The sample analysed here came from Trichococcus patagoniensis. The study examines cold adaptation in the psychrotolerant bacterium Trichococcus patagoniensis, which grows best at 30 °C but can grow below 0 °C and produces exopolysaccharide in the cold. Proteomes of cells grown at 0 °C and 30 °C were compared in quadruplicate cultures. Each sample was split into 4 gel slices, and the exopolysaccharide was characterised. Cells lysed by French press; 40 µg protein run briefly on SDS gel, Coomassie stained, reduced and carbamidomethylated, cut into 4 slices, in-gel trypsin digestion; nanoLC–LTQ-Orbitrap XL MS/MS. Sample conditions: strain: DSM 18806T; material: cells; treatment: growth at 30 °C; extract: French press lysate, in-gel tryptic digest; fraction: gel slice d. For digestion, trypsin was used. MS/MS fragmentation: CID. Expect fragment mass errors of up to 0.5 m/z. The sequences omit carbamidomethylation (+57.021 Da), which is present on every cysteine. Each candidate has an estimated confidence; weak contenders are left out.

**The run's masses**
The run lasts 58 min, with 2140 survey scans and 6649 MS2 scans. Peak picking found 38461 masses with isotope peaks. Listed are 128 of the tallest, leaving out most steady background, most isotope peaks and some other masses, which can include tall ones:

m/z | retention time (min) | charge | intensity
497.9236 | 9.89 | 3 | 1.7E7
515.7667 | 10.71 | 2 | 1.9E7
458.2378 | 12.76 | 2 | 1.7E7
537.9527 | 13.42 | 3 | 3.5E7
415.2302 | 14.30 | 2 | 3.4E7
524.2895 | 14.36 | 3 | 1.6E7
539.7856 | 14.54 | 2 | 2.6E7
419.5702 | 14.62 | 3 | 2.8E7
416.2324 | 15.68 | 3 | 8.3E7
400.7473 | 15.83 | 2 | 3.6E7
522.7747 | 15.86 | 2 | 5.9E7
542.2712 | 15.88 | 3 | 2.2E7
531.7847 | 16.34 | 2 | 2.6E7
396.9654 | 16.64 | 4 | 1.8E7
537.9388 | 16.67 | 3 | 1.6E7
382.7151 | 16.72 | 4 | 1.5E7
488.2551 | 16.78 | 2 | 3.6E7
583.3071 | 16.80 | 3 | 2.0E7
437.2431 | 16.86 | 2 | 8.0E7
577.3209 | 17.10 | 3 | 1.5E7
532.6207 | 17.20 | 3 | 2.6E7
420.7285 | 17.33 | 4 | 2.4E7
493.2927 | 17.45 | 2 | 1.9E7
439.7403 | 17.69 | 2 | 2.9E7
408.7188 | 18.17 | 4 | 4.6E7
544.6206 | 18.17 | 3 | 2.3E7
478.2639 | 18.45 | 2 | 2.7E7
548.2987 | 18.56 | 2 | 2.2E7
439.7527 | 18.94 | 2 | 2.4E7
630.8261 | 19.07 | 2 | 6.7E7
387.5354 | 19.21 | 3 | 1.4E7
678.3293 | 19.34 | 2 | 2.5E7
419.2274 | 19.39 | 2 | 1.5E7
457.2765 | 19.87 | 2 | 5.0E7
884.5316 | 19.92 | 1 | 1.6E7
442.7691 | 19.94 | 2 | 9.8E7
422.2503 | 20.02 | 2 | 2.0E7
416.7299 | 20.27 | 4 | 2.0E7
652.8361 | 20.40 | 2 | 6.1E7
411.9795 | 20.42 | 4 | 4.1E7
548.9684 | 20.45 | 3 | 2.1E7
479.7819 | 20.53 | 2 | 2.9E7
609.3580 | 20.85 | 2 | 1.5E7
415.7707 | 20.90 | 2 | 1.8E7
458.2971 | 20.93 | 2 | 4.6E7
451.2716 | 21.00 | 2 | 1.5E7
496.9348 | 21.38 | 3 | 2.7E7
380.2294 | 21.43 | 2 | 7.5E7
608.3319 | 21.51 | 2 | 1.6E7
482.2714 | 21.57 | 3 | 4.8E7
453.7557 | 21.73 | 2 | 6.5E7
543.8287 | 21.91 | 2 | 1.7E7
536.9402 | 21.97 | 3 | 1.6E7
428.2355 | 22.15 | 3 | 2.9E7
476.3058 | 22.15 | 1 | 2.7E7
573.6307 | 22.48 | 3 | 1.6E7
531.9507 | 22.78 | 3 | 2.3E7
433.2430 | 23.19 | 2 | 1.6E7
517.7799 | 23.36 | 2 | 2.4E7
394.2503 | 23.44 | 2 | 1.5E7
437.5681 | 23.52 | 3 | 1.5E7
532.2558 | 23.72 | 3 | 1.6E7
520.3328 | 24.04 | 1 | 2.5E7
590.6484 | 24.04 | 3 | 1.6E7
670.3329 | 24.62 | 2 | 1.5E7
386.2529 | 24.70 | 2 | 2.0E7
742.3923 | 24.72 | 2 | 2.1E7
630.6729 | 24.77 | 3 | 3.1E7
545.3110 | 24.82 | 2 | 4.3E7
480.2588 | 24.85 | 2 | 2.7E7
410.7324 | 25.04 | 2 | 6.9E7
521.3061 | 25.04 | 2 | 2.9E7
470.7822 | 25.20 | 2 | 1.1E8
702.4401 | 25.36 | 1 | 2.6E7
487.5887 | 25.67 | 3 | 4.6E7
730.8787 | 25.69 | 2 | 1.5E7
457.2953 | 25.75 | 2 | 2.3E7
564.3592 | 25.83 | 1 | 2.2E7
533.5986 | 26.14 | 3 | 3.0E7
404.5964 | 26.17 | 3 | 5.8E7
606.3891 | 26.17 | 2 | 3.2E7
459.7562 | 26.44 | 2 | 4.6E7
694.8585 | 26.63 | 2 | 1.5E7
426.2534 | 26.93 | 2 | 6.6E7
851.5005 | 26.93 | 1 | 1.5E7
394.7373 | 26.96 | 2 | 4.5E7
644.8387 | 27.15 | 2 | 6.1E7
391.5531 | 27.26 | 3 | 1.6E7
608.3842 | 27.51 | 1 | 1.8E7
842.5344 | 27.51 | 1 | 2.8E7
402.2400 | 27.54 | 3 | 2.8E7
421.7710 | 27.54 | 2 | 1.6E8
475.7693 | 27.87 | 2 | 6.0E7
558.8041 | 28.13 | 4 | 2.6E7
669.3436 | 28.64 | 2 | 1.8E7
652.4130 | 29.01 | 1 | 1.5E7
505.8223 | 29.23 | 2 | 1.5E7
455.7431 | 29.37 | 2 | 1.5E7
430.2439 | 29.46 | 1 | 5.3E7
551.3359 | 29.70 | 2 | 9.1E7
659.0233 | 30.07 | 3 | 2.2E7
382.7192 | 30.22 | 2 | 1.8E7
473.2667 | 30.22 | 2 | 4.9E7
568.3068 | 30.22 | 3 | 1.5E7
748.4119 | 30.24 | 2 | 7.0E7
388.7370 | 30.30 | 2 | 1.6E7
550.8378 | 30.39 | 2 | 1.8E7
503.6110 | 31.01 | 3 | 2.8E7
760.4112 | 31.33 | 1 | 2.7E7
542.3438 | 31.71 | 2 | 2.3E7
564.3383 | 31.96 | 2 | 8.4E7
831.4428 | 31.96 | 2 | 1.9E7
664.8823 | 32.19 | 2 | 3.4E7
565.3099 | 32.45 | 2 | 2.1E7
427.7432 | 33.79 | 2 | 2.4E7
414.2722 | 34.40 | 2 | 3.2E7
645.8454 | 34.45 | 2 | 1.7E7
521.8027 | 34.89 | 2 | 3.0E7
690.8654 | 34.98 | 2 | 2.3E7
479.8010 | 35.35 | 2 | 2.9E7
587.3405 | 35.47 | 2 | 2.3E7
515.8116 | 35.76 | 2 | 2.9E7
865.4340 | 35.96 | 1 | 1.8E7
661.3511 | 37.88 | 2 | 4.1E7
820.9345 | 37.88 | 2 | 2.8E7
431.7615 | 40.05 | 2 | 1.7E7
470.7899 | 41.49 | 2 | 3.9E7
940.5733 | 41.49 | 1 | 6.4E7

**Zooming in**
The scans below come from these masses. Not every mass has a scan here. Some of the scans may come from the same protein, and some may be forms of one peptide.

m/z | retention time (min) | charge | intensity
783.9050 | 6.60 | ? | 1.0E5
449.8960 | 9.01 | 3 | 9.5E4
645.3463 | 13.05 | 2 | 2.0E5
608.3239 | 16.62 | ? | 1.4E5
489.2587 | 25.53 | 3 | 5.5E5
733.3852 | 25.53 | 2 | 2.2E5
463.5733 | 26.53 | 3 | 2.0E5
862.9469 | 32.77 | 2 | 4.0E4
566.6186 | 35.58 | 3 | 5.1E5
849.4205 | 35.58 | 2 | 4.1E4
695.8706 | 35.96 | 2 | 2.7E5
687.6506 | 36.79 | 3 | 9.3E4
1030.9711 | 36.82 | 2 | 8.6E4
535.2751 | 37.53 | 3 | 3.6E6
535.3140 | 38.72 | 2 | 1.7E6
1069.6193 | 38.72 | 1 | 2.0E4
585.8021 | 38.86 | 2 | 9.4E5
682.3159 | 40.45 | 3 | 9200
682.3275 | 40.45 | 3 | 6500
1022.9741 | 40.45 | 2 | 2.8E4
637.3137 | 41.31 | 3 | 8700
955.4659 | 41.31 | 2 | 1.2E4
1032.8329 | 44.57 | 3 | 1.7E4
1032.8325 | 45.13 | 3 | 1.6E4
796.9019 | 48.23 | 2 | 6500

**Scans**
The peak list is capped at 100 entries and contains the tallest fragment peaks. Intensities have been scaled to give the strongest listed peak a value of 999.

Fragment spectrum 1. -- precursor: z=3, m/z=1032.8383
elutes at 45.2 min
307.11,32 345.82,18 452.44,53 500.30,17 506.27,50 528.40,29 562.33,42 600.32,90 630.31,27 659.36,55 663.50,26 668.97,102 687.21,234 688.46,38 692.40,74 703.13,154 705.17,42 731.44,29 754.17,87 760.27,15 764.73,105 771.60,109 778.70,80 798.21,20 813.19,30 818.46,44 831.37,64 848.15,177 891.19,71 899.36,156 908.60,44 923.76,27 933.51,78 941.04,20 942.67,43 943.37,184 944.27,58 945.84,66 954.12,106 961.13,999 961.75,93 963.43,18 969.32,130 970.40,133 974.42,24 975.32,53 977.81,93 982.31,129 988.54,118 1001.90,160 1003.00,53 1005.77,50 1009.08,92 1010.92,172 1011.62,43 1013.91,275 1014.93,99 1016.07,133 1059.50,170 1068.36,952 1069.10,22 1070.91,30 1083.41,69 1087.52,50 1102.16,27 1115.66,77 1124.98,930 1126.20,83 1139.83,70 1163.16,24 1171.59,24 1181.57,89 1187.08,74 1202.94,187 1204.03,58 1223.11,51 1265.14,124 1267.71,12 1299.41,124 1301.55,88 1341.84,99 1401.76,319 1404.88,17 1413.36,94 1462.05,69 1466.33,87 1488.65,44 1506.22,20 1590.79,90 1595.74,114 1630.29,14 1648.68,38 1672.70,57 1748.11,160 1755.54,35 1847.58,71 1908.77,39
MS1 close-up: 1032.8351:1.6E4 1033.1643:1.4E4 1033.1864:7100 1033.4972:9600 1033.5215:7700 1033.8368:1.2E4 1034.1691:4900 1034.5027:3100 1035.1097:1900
Interpretation: SNLVMM[Oxidation]GVLPLQYQTGQDAESLGLDGSEK
Match confidence: low, 60%
Next best: SNLVM[Oxidation]MGVLPLQYQTGQDAESLGLDGSEK, very low, 30%
Labelled peaks, assuming the first:
b9+: 961.13
y20++: 1068.36
y21++: 1124.98
b27-H2O++: 1401.76
y7-H2O+: 687.21
y23++: 1202.94
b9-H2O+: 943.37
b8+: 848.15
y19-H2O++: 1010.92
y20-H2O++: 1059.50
y17++: 899.36
y14++: 703.13
b12+: 1299.41
y25++: 1341.84
b14+: 1590.79
y15++: 754.17
b21++: 1139.83
y7+: 705.17
b11+: 1171.59

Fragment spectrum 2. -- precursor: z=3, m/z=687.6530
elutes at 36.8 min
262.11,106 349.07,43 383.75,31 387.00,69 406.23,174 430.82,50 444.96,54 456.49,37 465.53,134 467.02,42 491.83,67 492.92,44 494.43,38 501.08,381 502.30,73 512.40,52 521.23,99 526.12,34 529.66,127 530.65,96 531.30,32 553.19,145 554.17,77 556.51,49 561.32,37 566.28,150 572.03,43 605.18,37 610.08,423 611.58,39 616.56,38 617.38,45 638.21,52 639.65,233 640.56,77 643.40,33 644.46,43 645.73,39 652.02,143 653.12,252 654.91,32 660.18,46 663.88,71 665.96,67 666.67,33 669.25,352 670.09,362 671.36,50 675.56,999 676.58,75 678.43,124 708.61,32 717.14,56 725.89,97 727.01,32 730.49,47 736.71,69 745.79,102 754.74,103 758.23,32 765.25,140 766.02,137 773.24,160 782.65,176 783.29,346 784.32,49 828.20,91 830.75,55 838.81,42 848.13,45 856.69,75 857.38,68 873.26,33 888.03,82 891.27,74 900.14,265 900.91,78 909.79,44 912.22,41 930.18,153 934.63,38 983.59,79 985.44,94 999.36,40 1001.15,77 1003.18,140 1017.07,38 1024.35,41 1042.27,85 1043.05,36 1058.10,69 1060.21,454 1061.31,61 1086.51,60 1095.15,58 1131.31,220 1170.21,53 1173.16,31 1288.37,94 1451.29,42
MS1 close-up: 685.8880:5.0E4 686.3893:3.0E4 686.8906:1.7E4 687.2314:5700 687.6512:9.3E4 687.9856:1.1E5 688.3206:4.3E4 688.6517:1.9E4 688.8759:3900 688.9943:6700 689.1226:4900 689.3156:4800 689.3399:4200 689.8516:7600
Interpretation: QNGTGLVIFAGDDYGM[Oxidation]GSSR
Match confidence: high, 99%
Next best: none
Labelled peaks:
y10+: 1060.21
y6+: 610.08
b10++: 501.08
b7+: 670.09
b8+: 783.29
b18++: 900.14
b7-NH3+: 653.12
y12++: 639.65
y11+: 1131.31
y4+: 406.23
y7+: 773.24
b9+: 930.18
y11++: 566.28
y5+: 553.19
y9+: 1003.18
b8-H2O+: 765.25
b11++: 529.66
y2+: 262.11
b15++: 754.74
y14++ or b15-H2O++: 745.79
b13+: 1288.37
b16++: 828.20
y10-H2O+: 1042.27
y8+: 888.03
y10+ isotope: 1061.31
y16++: 830.75
b8+ isotope: 784.32
y18++: 909.79
y3+: 349.07

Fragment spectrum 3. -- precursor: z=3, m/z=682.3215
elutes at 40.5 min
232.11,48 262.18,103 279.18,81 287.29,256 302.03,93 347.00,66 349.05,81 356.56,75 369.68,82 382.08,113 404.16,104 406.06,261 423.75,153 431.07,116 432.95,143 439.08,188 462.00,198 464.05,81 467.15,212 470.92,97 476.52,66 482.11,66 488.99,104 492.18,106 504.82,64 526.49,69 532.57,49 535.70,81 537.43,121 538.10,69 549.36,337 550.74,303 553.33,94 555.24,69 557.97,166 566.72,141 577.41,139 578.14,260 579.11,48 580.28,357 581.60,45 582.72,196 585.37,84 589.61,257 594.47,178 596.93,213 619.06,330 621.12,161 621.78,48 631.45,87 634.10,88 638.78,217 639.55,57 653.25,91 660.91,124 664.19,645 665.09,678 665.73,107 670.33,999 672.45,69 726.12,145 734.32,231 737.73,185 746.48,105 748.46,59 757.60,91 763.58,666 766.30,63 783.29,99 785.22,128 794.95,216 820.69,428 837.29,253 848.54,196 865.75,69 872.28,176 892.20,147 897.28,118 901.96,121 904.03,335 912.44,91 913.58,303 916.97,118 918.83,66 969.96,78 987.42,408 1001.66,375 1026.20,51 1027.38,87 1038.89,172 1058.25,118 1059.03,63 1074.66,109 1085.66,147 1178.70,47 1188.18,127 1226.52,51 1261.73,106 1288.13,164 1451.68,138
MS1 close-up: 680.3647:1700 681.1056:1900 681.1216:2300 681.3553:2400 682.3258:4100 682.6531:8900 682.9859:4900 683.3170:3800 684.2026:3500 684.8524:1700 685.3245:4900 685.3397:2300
Against scan 2, the neutral mass is about 15.99 Da lighter. The peaks in common include that scan's b7+, b8+, y2+, y3+ and y4+. Moved by the same mass, divided by the ion's charge: scan 2's b16++ to 820.69, y5+ to 537.43, y6+ to 594.47, y8+ to 872.28, y9+ to 987.42.
Interpretation: QNGTGLVIFAGDDYGMGSSR
Match confidence: high, 99%
Next best: none
Labelled peaks:
b7+: 670.33
b16++: 820.69
y9+: 987.42
b10+: 1001.66
y11-H2O++: 549.36
b9-NH3+: 913.58
y4+: 406.06
y14++: 737.73
y6+: 594.47
y8+: 872.28
b14+: 1451.68
y5+: 537.43
y18++: 901.96
y2+: 262.18
b8+: 783.29
b6-H2O+: 553.33
b7-NH3+: 653.25
b9-H2O+: 912.44
y3+: 349.05
b8-NH3+: 766.30

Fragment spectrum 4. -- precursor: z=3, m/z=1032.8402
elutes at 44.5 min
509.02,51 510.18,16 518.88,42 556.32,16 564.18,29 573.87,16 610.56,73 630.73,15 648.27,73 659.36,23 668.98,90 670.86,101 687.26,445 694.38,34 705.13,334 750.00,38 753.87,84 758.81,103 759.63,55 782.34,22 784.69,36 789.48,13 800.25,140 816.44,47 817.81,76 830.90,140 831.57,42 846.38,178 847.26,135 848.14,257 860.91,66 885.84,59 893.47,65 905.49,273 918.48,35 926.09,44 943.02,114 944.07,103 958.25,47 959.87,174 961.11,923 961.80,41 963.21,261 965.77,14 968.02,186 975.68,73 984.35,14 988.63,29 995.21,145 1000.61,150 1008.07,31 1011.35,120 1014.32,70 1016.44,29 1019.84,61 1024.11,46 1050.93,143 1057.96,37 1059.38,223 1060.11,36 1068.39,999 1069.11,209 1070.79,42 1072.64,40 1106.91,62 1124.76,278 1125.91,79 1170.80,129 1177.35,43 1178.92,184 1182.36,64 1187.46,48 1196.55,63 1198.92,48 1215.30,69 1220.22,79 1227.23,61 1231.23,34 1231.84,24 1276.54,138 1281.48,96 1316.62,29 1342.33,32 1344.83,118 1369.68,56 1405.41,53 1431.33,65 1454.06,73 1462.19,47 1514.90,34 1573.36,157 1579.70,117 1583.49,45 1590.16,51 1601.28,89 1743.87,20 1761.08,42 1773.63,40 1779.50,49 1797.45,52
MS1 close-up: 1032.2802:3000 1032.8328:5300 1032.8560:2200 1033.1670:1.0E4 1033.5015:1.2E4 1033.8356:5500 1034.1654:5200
Interpretation: SNLVMM[Oxidation]GVLPLQYQTGQDAESLGLDGSEK
Match confidence: fairly high, 85%
Next best: SNLVM[Oxidation]MGVLPLQYQTGQDAESLGLDGSEK, very low, 10%
Labelled peaks, assuming the first:
y20++: 1068.39
b9+: 961.11
y7-H2O+: 687.26
y7+: 705.13
y21++: 1124.76
y9+: 905.49
y18++: 963.21
b8+: 848.14
y20-H2O++: 1059.38
b15++: 846.38
y8-H2O+: 800.25
y24++: 1276.54
y19-NH3++ or y19-H2O++: 1011.35
b24++ or b12-H2O+: 1281.48
y15++: 753.87
y16++: 817.81
y6+: 648.27
b22++: 1196.55
y19++: 1019.84
y14+: 1405.41

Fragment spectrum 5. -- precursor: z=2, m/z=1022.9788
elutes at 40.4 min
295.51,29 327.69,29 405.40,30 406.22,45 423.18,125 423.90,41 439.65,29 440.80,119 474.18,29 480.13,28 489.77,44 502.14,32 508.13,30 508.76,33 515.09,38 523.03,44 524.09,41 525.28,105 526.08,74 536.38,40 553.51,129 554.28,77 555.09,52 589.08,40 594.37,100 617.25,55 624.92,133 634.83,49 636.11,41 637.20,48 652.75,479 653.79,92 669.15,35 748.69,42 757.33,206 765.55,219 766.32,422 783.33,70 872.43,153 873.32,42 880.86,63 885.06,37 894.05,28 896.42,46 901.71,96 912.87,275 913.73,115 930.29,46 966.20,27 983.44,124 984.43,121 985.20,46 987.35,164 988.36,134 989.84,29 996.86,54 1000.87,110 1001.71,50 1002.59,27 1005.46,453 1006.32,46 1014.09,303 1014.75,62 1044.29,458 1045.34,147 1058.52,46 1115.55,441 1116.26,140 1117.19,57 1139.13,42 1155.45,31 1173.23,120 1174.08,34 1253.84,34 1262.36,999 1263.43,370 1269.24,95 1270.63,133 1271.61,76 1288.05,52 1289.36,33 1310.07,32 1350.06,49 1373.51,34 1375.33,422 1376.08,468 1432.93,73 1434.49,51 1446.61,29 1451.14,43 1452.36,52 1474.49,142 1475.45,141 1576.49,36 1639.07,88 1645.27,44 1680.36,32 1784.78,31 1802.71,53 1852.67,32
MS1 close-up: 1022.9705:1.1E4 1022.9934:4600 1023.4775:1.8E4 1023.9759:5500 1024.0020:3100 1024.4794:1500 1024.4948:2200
Same neutral mass as scan 3, in a different charge state and at about the same time. Recurring here: scan 3's b8+, y4+, y6+, y8+, y9+ and y18++.
Interpretation: QNGTGLVIFAGDDYGMGSSR
Match confidence: high, 99%
Next best: none
Labelled peaks:
y12+: 1262.36
y10+: 1044.29
y11+: 1115.55
b8-NH3+: 766.32
y13+: 1375.33
y12+ isotope: 1263.43
p-H2O++: 1014.09
b8-H2O+: 765.55
y7+: 757.33
y9+: 987.35
y8+: 872.43
y10+ isotope: 1045.34
y14+: 1474.49
y14+ isotope: 1475.45
b13-H2O+: 1270.63
b10-H2O+: 983.44
y6+: 594.37
y18++: 901.71
b8+: 783.33
y18+: 1802.71
b14-NH3+: 1434.49
b9+: 930.29
b11+: 1058.52
y4+: 406.22
y8+ isotope: 873.32
b19-H2O+: 1852.67
b12-H2O+: 1155.45
y18-H2O+: 1784.78

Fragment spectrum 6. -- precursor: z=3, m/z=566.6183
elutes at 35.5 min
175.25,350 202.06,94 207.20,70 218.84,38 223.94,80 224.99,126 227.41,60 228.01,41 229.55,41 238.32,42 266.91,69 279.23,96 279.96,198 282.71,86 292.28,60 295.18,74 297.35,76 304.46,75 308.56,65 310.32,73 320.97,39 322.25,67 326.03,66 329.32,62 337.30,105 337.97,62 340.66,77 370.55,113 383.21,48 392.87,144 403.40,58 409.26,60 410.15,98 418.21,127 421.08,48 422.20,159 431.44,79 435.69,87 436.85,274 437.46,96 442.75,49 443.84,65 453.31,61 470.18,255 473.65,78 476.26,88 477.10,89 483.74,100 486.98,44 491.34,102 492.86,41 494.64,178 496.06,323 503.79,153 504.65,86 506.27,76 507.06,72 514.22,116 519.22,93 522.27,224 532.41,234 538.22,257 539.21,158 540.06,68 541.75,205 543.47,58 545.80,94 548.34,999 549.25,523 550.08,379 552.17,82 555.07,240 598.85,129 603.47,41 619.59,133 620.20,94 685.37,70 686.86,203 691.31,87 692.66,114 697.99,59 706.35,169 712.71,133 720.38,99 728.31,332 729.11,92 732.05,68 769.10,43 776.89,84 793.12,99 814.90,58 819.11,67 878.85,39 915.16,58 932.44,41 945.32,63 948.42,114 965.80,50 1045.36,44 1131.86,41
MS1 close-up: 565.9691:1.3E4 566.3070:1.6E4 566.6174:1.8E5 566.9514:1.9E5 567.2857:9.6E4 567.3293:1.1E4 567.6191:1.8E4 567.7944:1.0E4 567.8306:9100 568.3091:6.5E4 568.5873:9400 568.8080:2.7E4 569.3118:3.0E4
Interpretation: NQERYQFLSWAQK
Match confidence: fairly high, 90%
Next best: none
Labelled peaks:
y11++: 728.31
y4+: 532.41
b11++: 712.71
y4-H2O+: 514.22
b7-H2O+: 948.42
b7++: 483.74
b6++: 410.15
b5+: 691.31

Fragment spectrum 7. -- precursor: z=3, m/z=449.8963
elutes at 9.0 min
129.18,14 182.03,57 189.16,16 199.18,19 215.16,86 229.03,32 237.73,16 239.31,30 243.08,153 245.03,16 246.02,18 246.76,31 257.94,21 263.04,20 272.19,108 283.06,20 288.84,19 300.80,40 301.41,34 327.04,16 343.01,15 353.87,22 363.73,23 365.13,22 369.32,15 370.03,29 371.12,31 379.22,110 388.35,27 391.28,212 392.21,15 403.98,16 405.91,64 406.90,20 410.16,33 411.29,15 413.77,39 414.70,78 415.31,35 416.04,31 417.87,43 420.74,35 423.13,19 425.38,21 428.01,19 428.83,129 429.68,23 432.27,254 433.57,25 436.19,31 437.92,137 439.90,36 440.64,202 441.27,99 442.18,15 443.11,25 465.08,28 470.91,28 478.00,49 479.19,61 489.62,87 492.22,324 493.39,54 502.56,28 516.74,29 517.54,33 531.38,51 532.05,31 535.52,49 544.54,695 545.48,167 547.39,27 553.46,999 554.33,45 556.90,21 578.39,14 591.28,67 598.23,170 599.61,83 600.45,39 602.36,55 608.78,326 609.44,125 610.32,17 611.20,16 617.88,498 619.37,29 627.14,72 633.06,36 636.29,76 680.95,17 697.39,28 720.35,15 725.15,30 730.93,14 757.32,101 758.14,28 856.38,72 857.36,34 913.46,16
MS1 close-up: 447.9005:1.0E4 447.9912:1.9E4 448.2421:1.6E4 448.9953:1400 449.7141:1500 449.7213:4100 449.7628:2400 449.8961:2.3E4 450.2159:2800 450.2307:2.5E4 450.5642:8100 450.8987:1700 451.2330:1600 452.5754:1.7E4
Interpretation: IEQKEEVTSER
Match confidence: high, 99%
Next best: none
Labelled peaks:
y9++: 553.46
y10++: 617.88
y10-H2O++: 608.78
y4+: 492.22
y3+: 391.28
b2+: 243.08
b7++: 428.83
b6++: 379.22
b6+: 757.32
y8++: 489.62
a2+: 215.16
b7+: 856.38
y5+: 591.28
b8++: 479.19
y4+ isotope: 493.39
b7+ isotope: 857.36
b3+: 371.12
b6+ isotope: 758.14
y3+ isotope: 392.21
y6+: 720.35

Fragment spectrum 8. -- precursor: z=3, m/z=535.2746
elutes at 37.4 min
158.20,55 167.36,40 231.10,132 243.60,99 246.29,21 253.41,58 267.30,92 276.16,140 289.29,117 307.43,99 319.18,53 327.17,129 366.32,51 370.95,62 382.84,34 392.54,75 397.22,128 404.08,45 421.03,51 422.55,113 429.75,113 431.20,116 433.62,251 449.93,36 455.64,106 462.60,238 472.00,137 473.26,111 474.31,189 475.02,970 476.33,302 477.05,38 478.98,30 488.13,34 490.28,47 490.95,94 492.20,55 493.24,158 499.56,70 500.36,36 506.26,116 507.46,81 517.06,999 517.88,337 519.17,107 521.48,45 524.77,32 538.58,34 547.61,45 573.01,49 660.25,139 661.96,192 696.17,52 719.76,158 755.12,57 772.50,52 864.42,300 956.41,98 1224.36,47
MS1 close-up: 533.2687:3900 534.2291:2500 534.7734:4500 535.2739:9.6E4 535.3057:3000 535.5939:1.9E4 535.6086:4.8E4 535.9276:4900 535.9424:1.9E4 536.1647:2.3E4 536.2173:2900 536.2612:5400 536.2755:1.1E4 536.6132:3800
Interpretation: no reliable match

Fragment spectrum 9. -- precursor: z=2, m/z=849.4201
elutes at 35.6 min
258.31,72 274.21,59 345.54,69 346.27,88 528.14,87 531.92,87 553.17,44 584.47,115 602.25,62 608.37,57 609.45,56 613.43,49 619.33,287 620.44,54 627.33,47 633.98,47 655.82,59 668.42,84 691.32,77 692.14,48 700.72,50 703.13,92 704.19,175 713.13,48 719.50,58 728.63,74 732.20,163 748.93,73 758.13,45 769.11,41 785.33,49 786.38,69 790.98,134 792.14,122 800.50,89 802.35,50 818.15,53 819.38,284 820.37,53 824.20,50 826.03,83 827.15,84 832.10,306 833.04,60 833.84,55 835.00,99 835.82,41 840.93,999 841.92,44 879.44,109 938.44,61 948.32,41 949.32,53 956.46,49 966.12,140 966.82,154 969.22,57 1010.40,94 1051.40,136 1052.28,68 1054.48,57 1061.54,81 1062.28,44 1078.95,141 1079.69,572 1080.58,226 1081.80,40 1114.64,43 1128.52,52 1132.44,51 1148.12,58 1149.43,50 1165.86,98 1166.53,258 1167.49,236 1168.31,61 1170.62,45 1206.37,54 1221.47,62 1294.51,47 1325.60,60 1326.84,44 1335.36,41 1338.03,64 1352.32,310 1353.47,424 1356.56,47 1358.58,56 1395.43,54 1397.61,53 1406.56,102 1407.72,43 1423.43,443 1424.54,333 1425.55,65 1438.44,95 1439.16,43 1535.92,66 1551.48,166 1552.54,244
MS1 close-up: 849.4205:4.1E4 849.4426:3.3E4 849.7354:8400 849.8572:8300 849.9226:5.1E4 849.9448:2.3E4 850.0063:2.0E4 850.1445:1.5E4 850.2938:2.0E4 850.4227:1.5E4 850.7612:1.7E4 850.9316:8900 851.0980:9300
Interpretation: NQERYQFLSWAQK
Match confidence: high, 99%
Next best: none
Labelled peaks:
b8+: 1079.69
b11+: 1423.43
b11+ isotope: 1424.54
b10+: 1352.32
y5+: 619.33
b6+: 819.38
b9+: 1166.53
b9+ isotope: 1167.49
b8+ isotope: 1080.58
b12+: 1551.48
y6+: 732.20
y7+: 879.44
b11-NH3+: 1406.56
y3+: 346.27
b4+: 528.14
b8-H2O+: 1061.54
b5+: 691.32
y5-NH3+: 602.25
a7+: 938.44
y5+ isotope: 620.44
b6+ isotope: 820.37
b7-NH3+: 949.32
b6-NH3+: 802.35
b9-NH3+: 1149.43
y9+: 1170.62
b11-NH3+ isotope: 1407.72
b7-H2O+: 948.32

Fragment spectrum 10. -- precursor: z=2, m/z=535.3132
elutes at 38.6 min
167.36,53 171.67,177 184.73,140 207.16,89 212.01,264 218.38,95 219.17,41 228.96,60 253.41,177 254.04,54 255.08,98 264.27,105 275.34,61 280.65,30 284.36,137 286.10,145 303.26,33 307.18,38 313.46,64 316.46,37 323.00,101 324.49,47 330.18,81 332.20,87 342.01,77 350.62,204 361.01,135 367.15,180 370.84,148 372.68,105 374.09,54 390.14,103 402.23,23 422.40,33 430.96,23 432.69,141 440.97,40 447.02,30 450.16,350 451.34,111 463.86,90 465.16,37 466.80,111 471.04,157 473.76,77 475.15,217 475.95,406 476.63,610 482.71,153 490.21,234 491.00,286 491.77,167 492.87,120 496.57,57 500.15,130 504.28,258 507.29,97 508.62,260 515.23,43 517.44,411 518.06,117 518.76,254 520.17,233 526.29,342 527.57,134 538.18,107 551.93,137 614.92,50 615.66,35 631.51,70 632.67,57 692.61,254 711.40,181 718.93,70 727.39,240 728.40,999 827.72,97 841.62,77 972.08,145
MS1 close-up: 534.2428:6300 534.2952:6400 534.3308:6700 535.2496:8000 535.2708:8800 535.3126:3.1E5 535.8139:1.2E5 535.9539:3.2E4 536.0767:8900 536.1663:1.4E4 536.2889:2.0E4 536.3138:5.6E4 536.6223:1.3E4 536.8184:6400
Interpretation: NGGILPMVIR
Match confidence: fairly high, 90%
Next best: none
Labelled peaks:
y6+: 728.40
y8++: 450.16
p-H2O++: 526.29
b3-NH3+: 212.01
y6-NH3+: 711.40
y7+: 841.62
b4+: 342.01
b3+: 228.96

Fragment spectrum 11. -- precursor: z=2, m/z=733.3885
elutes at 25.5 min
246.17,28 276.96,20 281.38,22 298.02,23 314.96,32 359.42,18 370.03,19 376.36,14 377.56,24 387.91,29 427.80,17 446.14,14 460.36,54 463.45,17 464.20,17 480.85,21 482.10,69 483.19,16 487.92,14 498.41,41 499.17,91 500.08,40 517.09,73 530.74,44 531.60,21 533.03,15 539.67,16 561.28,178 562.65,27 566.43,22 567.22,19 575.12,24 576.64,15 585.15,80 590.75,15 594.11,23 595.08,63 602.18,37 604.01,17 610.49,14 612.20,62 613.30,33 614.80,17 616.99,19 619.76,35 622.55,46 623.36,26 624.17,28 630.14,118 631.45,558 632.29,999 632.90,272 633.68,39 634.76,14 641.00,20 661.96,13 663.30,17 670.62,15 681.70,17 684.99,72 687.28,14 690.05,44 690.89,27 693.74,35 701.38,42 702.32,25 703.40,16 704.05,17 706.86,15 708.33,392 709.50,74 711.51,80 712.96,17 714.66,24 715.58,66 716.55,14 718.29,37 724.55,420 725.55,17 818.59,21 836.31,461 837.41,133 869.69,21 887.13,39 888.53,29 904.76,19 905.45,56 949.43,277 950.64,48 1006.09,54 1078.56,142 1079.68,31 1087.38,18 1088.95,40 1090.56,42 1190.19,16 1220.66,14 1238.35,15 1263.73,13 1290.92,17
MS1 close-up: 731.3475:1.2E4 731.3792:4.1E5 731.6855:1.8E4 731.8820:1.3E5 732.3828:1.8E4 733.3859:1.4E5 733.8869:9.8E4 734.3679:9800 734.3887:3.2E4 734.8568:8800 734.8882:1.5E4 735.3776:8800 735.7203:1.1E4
Interpretation: SDGQEIKFTTIAR
Match confidence: high, 99%
Next best: none
Labelled peaks:
y11++: 632.29
y7+: 836.31
p-H2O++: 724.55
y6+: 708.33
y8+: 949.43
y5+: 561.28
y9+: 1078.56
y7+ isotope: 837.41
b6+: 630.14
b5-H2O+: 499.17
y6+ isotope: 709.50
b5+: 517.09
b6-H2O+: 612.20
b8+: 905.45
y4+: 460.36
b10-NH3+: 1090.56
y9+ isotope: 1079.68
y2+: 246.17

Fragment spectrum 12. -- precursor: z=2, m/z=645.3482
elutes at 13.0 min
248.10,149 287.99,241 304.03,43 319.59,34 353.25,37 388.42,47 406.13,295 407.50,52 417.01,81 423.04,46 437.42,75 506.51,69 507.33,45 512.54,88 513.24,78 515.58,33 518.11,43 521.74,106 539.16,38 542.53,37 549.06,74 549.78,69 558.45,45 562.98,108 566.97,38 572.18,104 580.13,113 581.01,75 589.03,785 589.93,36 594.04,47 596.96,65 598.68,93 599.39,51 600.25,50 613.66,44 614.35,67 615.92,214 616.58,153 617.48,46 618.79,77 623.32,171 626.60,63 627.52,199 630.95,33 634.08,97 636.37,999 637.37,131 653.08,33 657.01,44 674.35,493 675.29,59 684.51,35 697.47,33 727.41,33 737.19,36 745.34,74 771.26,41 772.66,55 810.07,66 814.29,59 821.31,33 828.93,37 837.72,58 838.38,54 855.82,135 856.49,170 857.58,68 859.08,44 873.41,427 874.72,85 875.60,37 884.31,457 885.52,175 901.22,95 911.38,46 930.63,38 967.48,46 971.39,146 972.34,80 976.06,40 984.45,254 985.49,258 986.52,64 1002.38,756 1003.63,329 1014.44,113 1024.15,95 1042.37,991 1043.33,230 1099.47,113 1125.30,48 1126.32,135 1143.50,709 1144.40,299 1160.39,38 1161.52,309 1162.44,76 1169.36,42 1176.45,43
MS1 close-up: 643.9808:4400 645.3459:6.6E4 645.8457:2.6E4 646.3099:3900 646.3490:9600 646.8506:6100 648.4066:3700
Interpretation: not identified

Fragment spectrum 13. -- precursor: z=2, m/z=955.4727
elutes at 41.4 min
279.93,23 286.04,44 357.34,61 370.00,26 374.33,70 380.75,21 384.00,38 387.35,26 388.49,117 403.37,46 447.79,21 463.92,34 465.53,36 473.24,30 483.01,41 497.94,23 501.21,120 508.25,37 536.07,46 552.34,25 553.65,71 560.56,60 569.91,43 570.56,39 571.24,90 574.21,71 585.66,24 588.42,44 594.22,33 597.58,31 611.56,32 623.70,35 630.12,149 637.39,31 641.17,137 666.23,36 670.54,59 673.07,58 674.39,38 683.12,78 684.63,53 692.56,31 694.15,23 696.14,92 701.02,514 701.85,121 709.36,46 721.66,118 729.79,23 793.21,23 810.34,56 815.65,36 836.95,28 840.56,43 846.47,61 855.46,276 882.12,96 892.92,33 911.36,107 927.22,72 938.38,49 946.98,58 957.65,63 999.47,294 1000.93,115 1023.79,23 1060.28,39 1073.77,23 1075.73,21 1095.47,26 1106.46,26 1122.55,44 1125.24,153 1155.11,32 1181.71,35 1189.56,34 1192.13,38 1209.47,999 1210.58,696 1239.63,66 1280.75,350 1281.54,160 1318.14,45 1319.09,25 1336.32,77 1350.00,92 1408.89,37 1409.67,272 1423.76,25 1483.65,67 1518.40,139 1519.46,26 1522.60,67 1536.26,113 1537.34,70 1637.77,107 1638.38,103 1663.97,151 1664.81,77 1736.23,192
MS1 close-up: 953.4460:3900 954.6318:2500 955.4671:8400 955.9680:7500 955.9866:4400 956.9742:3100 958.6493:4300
Interpretation: SGQDIEAPIYDFSIQAR
Match confidence: high, 99%
Next best: none
Labelled peaks:
y10+: 1209.47
y10+ isotope: 1210.58
b7+: 701.02
y11+: 1280.75
y8+: 999.47
y12+: 1409.67
b6+: 630.12
y11++: 641.17
b7+ isotope: 701.85
b5+: 501.21
y6+: 721.66
y14+: 1637.77
b9+: 911.36
b7-H2O+: 683.12
y5+: 574.21
y3+: 374.33
b11+: 1189.56
a5+: 473.24
b4-H2O+: 370.00
y9-NH3+: 1095.47
b13+: 1423.76

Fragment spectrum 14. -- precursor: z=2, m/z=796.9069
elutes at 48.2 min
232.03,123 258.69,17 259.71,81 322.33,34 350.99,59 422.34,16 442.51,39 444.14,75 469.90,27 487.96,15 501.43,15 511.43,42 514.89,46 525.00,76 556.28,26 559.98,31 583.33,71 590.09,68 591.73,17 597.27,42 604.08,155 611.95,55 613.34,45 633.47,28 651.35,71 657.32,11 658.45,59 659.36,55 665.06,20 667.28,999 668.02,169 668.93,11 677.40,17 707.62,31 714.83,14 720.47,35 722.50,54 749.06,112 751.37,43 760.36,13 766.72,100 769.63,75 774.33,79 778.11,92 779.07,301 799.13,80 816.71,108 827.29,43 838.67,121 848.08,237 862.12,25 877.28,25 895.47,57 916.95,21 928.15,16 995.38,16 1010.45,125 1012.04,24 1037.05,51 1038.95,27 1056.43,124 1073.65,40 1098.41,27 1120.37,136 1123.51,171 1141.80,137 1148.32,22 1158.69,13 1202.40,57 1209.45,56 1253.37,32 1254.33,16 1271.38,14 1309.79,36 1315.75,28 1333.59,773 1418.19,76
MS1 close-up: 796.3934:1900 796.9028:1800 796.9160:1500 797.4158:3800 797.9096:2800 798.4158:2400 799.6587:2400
Interpretation: CVPILDETETIFR
Match confidence: high, 99%
Next best: none
Labelled peaks:
y11++: 667.28
y11+: 1333.59
y9+: 1123.51
y8+: 1010.45
a2+: 232.03
b5+: 583.33
y7+: 895.47
b7+: 827.29
y11-H2O+: 1315.75
y7-H2O+: 877.28

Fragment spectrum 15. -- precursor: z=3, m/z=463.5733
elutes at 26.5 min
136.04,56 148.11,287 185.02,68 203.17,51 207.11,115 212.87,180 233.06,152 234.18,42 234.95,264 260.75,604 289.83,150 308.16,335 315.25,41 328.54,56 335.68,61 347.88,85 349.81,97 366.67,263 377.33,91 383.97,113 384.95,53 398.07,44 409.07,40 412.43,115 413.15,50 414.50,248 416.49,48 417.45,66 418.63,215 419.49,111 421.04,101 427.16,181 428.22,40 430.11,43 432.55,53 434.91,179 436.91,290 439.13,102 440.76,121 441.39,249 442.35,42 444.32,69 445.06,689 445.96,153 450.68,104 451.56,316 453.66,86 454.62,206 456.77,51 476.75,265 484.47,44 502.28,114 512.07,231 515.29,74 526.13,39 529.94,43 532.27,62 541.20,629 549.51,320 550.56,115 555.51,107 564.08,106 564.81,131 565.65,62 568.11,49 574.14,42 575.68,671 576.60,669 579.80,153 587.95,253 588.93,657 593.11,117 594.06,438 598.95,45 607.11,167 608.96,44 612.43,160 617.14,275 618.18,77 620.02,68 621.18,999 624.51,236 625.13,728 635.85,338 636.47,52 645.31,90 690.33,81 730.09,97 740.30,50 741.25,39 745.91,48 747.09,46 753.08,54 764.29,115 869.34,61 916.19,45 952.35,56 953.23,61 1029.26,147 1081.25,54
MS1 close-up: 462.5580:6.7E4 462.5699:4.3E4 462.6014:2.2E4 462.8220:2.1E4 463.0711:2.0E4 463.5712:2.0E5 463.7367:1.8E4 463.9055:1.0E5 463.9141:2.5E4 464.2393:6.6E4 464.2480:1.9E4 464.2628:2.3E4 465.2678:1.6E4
Interpretation: no reliable match

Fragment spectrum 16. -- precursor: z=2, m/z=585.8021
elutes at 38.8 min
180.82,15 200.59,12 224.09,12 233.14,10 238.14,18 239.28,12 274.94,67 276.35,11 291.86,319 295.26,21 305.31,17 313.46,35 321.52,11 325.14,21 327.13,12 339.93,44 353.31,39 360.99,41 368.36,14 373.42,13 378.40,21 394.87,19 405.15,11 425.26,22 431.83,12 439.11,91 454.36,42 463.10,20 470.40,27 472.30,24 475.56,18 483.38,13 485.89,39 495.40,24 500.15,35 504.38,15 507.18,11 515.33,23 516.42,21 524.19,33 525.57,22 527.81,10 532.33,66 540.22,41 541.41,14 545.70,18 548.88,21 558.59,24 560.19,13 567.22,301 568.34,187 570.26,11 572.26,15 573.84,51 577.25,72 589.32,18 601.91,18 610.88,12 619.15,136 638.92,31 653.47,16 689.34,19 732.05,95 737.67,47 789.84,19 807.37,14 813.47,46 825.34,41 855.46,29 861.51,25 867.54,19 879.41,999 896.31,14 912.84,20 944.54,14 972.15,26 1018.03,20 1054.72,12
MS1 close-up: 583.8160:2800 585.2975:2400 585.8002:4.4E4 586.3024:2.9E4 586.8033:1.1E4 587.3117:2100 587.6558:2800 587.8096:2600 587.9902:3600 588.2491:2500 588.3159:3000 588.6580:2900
Against scan 9, the neutral mass is about 527.24 Da lighter. The peaks in common include that scan's y5+, y6+ and y7+. Shifted by that mass: scan 9's b6+ to 291.86 (b2+ here), b10+ to 825.34 (b6+ here).
Interpretation: YQFLSWAQK
Match confidence: high, 99%
Next best: none
Labelled peaks:
y7+: 879.41
b2+: 291.86
y5+: 619.15
y6+: 732.05
b3+: 439.11
y4+: 532.33
b6+: 825.34
a4+: 524.19

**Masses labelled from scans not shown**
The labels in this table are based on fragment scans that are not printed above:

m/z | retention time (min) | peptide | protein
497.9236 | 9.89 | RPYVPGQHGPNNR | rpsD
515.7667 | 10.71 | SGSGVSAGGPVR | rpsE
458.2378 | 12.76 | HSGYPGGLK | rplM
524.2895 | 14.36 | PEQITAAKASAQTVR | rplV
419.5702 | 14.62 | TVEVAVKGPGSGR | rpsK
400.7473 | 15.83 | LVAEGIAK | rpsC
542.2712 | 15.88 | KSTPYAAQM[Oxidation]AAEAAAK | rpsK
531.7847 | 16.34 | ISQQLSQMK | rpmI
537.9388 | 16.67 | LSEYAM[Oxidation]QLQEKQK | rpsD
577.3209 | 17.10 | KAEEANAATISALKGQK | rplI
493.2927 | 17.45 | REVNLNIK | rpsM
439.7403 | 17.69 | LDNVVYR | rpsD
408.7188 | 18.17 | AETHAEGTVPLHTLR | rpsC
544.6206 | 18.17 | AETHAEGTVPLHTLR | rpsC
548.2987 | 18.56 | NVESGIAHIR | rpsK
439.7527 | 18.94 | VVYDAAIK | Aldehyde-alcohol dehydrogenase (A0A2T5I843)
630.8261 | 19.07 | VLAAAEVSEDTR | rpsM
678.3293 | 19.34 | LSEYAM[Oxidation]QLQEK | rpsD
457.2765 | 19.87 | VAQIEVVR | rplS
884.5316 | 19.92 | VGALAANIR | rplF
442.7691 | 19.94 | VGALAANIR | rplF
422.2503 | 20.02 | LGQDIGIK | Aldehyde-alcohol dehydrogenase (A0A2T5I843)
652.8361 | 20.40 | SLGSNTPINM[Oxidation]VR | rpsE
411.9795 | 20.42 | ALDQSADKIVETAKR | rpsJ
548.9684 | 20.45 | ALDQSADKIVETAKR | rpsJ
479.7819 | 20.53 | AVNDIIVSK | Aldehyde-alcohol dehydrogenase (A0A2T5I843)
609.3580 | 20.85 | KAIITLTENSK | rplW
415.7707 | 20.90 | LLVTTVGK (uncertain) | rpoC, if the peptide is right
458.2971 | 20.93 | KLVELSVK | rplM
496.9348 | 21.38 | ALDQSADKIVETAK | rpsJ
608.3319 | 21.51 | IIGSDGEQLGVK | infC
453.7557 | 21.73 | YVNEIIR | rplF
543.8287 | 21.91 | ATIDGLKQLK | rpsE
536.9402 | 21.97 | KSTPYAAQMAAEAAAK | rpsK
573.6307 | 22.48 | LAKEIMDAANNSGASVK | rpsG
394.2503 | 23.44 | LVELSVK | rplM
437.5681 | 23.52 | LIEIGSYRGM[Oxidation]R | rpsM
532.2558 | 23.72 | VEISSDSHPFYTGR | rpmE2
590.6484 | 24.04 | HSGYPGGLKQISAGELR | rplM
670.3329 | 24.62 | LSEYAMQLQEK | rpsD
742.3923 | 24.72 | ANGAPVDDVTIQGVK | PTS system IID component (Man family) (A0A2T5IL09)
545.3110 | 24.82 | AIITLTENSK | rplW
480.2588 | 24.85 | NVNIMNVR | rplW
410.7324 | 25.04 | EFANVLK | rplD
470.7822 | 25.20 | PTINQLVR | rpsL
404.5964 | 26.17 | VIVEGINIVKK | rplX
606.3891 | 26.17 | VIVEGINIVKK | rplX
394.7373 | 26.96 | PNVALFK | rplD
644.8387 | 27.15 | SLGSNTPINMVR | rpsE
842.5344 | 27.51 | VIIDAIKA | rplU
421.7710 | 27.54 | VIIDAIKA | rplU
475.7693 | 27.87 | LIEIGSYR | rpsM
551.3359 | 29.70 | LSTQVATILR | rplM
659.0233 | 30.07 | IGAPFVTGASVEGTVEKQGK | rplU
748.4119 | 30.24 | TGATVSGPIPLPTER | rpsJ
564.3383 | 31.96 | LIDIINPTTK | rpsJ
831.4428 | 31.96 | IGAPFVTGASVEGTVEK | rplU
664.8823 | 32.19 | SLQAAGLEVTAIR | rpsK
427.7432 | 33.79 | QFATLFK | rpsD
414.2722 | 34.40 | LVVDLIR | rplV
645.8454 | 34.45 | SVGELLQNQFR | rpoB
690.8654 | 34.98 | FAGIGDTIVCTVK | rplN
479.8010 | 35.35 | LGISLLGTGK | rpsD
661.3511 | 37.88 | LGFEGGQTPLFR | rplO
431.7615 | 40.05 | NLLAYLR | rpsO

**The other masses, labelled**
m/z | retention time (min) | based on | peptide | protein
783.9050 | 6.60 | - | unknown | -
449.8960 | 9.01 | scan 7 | IEQKEEVTSER | CBS domain protein (A0A2T5IKK1)
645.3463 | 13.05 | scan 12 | unknown | -
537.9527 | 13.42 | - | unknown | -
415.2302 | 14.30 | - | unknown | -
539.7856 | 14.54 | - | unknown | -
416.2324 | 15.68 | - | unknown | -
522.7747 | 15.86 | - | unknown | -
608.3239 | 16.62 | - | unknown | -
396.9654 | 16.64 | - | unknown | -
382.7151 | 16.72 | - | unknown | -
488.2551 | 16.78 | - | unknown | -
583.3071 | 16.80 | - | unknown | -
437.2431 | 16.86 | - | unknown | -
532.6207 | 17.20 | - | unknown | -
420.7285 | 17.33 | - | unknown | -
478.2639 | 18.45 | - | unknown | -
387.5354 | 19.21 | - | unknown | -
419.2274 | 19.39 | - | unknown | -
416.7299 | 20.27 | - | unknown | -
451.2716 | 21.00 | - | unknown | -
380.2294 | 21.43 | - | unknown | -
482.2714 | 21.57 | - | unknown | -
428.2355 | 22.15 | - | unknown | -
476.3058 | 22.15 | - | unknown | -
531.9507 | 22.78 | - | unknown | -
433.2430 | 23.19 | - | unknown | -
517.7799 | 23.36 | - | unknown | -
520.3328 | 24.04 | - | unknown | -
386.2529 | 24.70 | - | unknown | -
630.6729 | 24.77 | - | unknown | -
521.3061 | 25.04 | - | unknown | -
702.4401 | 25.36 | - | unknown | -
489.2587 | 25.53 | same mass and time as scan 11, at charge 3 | SDGQEIKFTTIAR | Aconitate hydratase (A0A2T5IRD3)
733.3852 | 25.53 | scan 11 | SDGQEIKFTTIAR | Aconitate hydratase (A0A2T5IRD3)
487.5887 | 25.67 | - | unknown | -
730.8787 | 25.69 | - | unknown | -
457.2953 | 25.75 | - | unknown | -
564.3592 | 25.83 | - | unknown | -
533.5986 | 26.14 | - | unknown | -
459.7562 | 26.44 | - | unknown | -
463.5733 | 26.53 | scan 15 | unknown | -
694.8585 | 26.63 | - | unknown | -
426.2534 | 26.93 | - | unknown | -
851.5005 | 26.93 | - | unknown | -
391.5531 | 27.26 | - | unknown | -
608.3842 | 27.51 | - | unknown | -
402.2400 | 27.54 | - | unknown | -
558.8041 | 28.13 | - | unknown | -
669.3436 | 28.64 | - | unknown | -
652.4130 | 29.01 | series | likely a PEG-type polymer or detergent, one of a series 44.026 Da apart in neutral mass | -
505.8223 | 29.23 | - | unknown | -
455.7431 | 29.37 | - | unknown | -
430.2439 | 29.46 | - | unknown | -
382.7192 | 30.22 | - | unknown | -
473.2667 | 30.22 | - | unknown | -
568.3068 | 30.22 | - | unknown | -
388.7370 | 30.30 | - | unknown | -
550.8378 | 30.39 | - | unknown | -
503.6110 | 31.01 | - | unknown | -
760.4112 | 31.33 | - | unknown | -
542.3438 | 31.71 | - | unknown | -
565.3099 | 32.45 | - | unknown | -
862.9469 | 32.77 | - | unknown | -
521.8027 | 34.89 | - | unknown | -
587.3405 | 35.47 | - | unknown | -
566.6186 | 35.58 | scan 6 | NQERYQFLSWAQK | Aconitate hydratase (A0A2T5IRD3)
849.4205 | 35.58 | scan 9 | NQERYQFLSWAQK | Aconitate hydratase (A0A2T5IRD3)
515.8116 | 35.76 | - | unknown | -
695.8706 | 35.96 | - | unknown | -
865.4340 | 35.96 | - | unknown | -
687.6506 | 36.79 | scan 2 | QNGTGLVIFAGDDYGM[Oxidation]GSSR | Aconitate hydratase (A0A2T5IRD3)
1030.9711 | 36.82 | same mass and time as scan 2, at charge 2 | QNGTGLVIFAGDDYGM[Oxidation]GSSR | Aconitate hydratase (A0A2T5IRD3)
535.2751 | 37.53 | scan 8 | unknown | -
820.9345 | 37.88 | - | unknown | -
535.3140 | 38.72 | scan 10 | NGGILPMVIR | Aconitate hydratase (A0A2T5IRD3)
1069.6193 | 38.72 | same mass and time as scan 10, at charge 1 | NGGILPMVIR | Aconitate hydratase (A0A2T5IRD3)
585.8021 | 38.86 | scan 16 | YQFLSWAQK | Aconitate hydratase (A0A2T5IRD3)
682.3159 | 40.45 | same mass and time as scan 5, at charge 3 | QNGTGLVIFAGDDYGMGSSR | Aconitate hydratase (A0A2T5IRD3)
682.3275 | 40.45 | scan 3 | QNGTGLVIFAGDDYGMGSSR | Aconitate hydratase (A0A2T5IRD3)
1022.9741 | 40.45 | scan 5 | QNGTGLVIFAGDDYGMGSSR | Aconitate hydratase (A0A2T5IRD3)
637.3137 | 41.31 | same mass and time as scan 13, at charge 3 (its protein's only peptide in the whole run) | SGQDIEAPIYDFSIQAR | Uridine kinase (A0A2T5IL73) (rests on one peptide)
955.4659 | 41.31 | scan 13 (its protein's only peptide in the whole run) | SGQDIEAPIYDFSIQAR | Uridine kinase (A0A2T5IL73) (rests on one peptide)
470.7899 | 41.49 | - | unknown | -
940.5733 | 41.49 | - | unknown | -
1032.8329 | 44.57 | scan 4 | SNLVMM[Oxidation]GVLPLQYQTGQDAESLGLDGSEK (site uncertain) | Aconitate hydratase (A0A2T5IRD3)
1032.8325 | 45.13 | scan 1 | SNLVMM[Oxidation]GVLPLQYQTGQDAESLGLDGSEK (site uncertain) | Aconitate hydratase (A0A2T5IRD3)
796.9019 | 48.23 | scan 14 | CVPILDETETIFR | CBS domain-containing protein (A0A2T5IF51)

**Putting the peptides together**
- Scans 1, 2, 3, 4, 5, 6, 9, 10, 11 and 16: 6 peptides of Aconitate hydratase (C8U37_101223, A0A2T5IRD3). These scans cover residues 153-165, 768-787, 813-841, 863-875 and 887-896 of its 903 residues.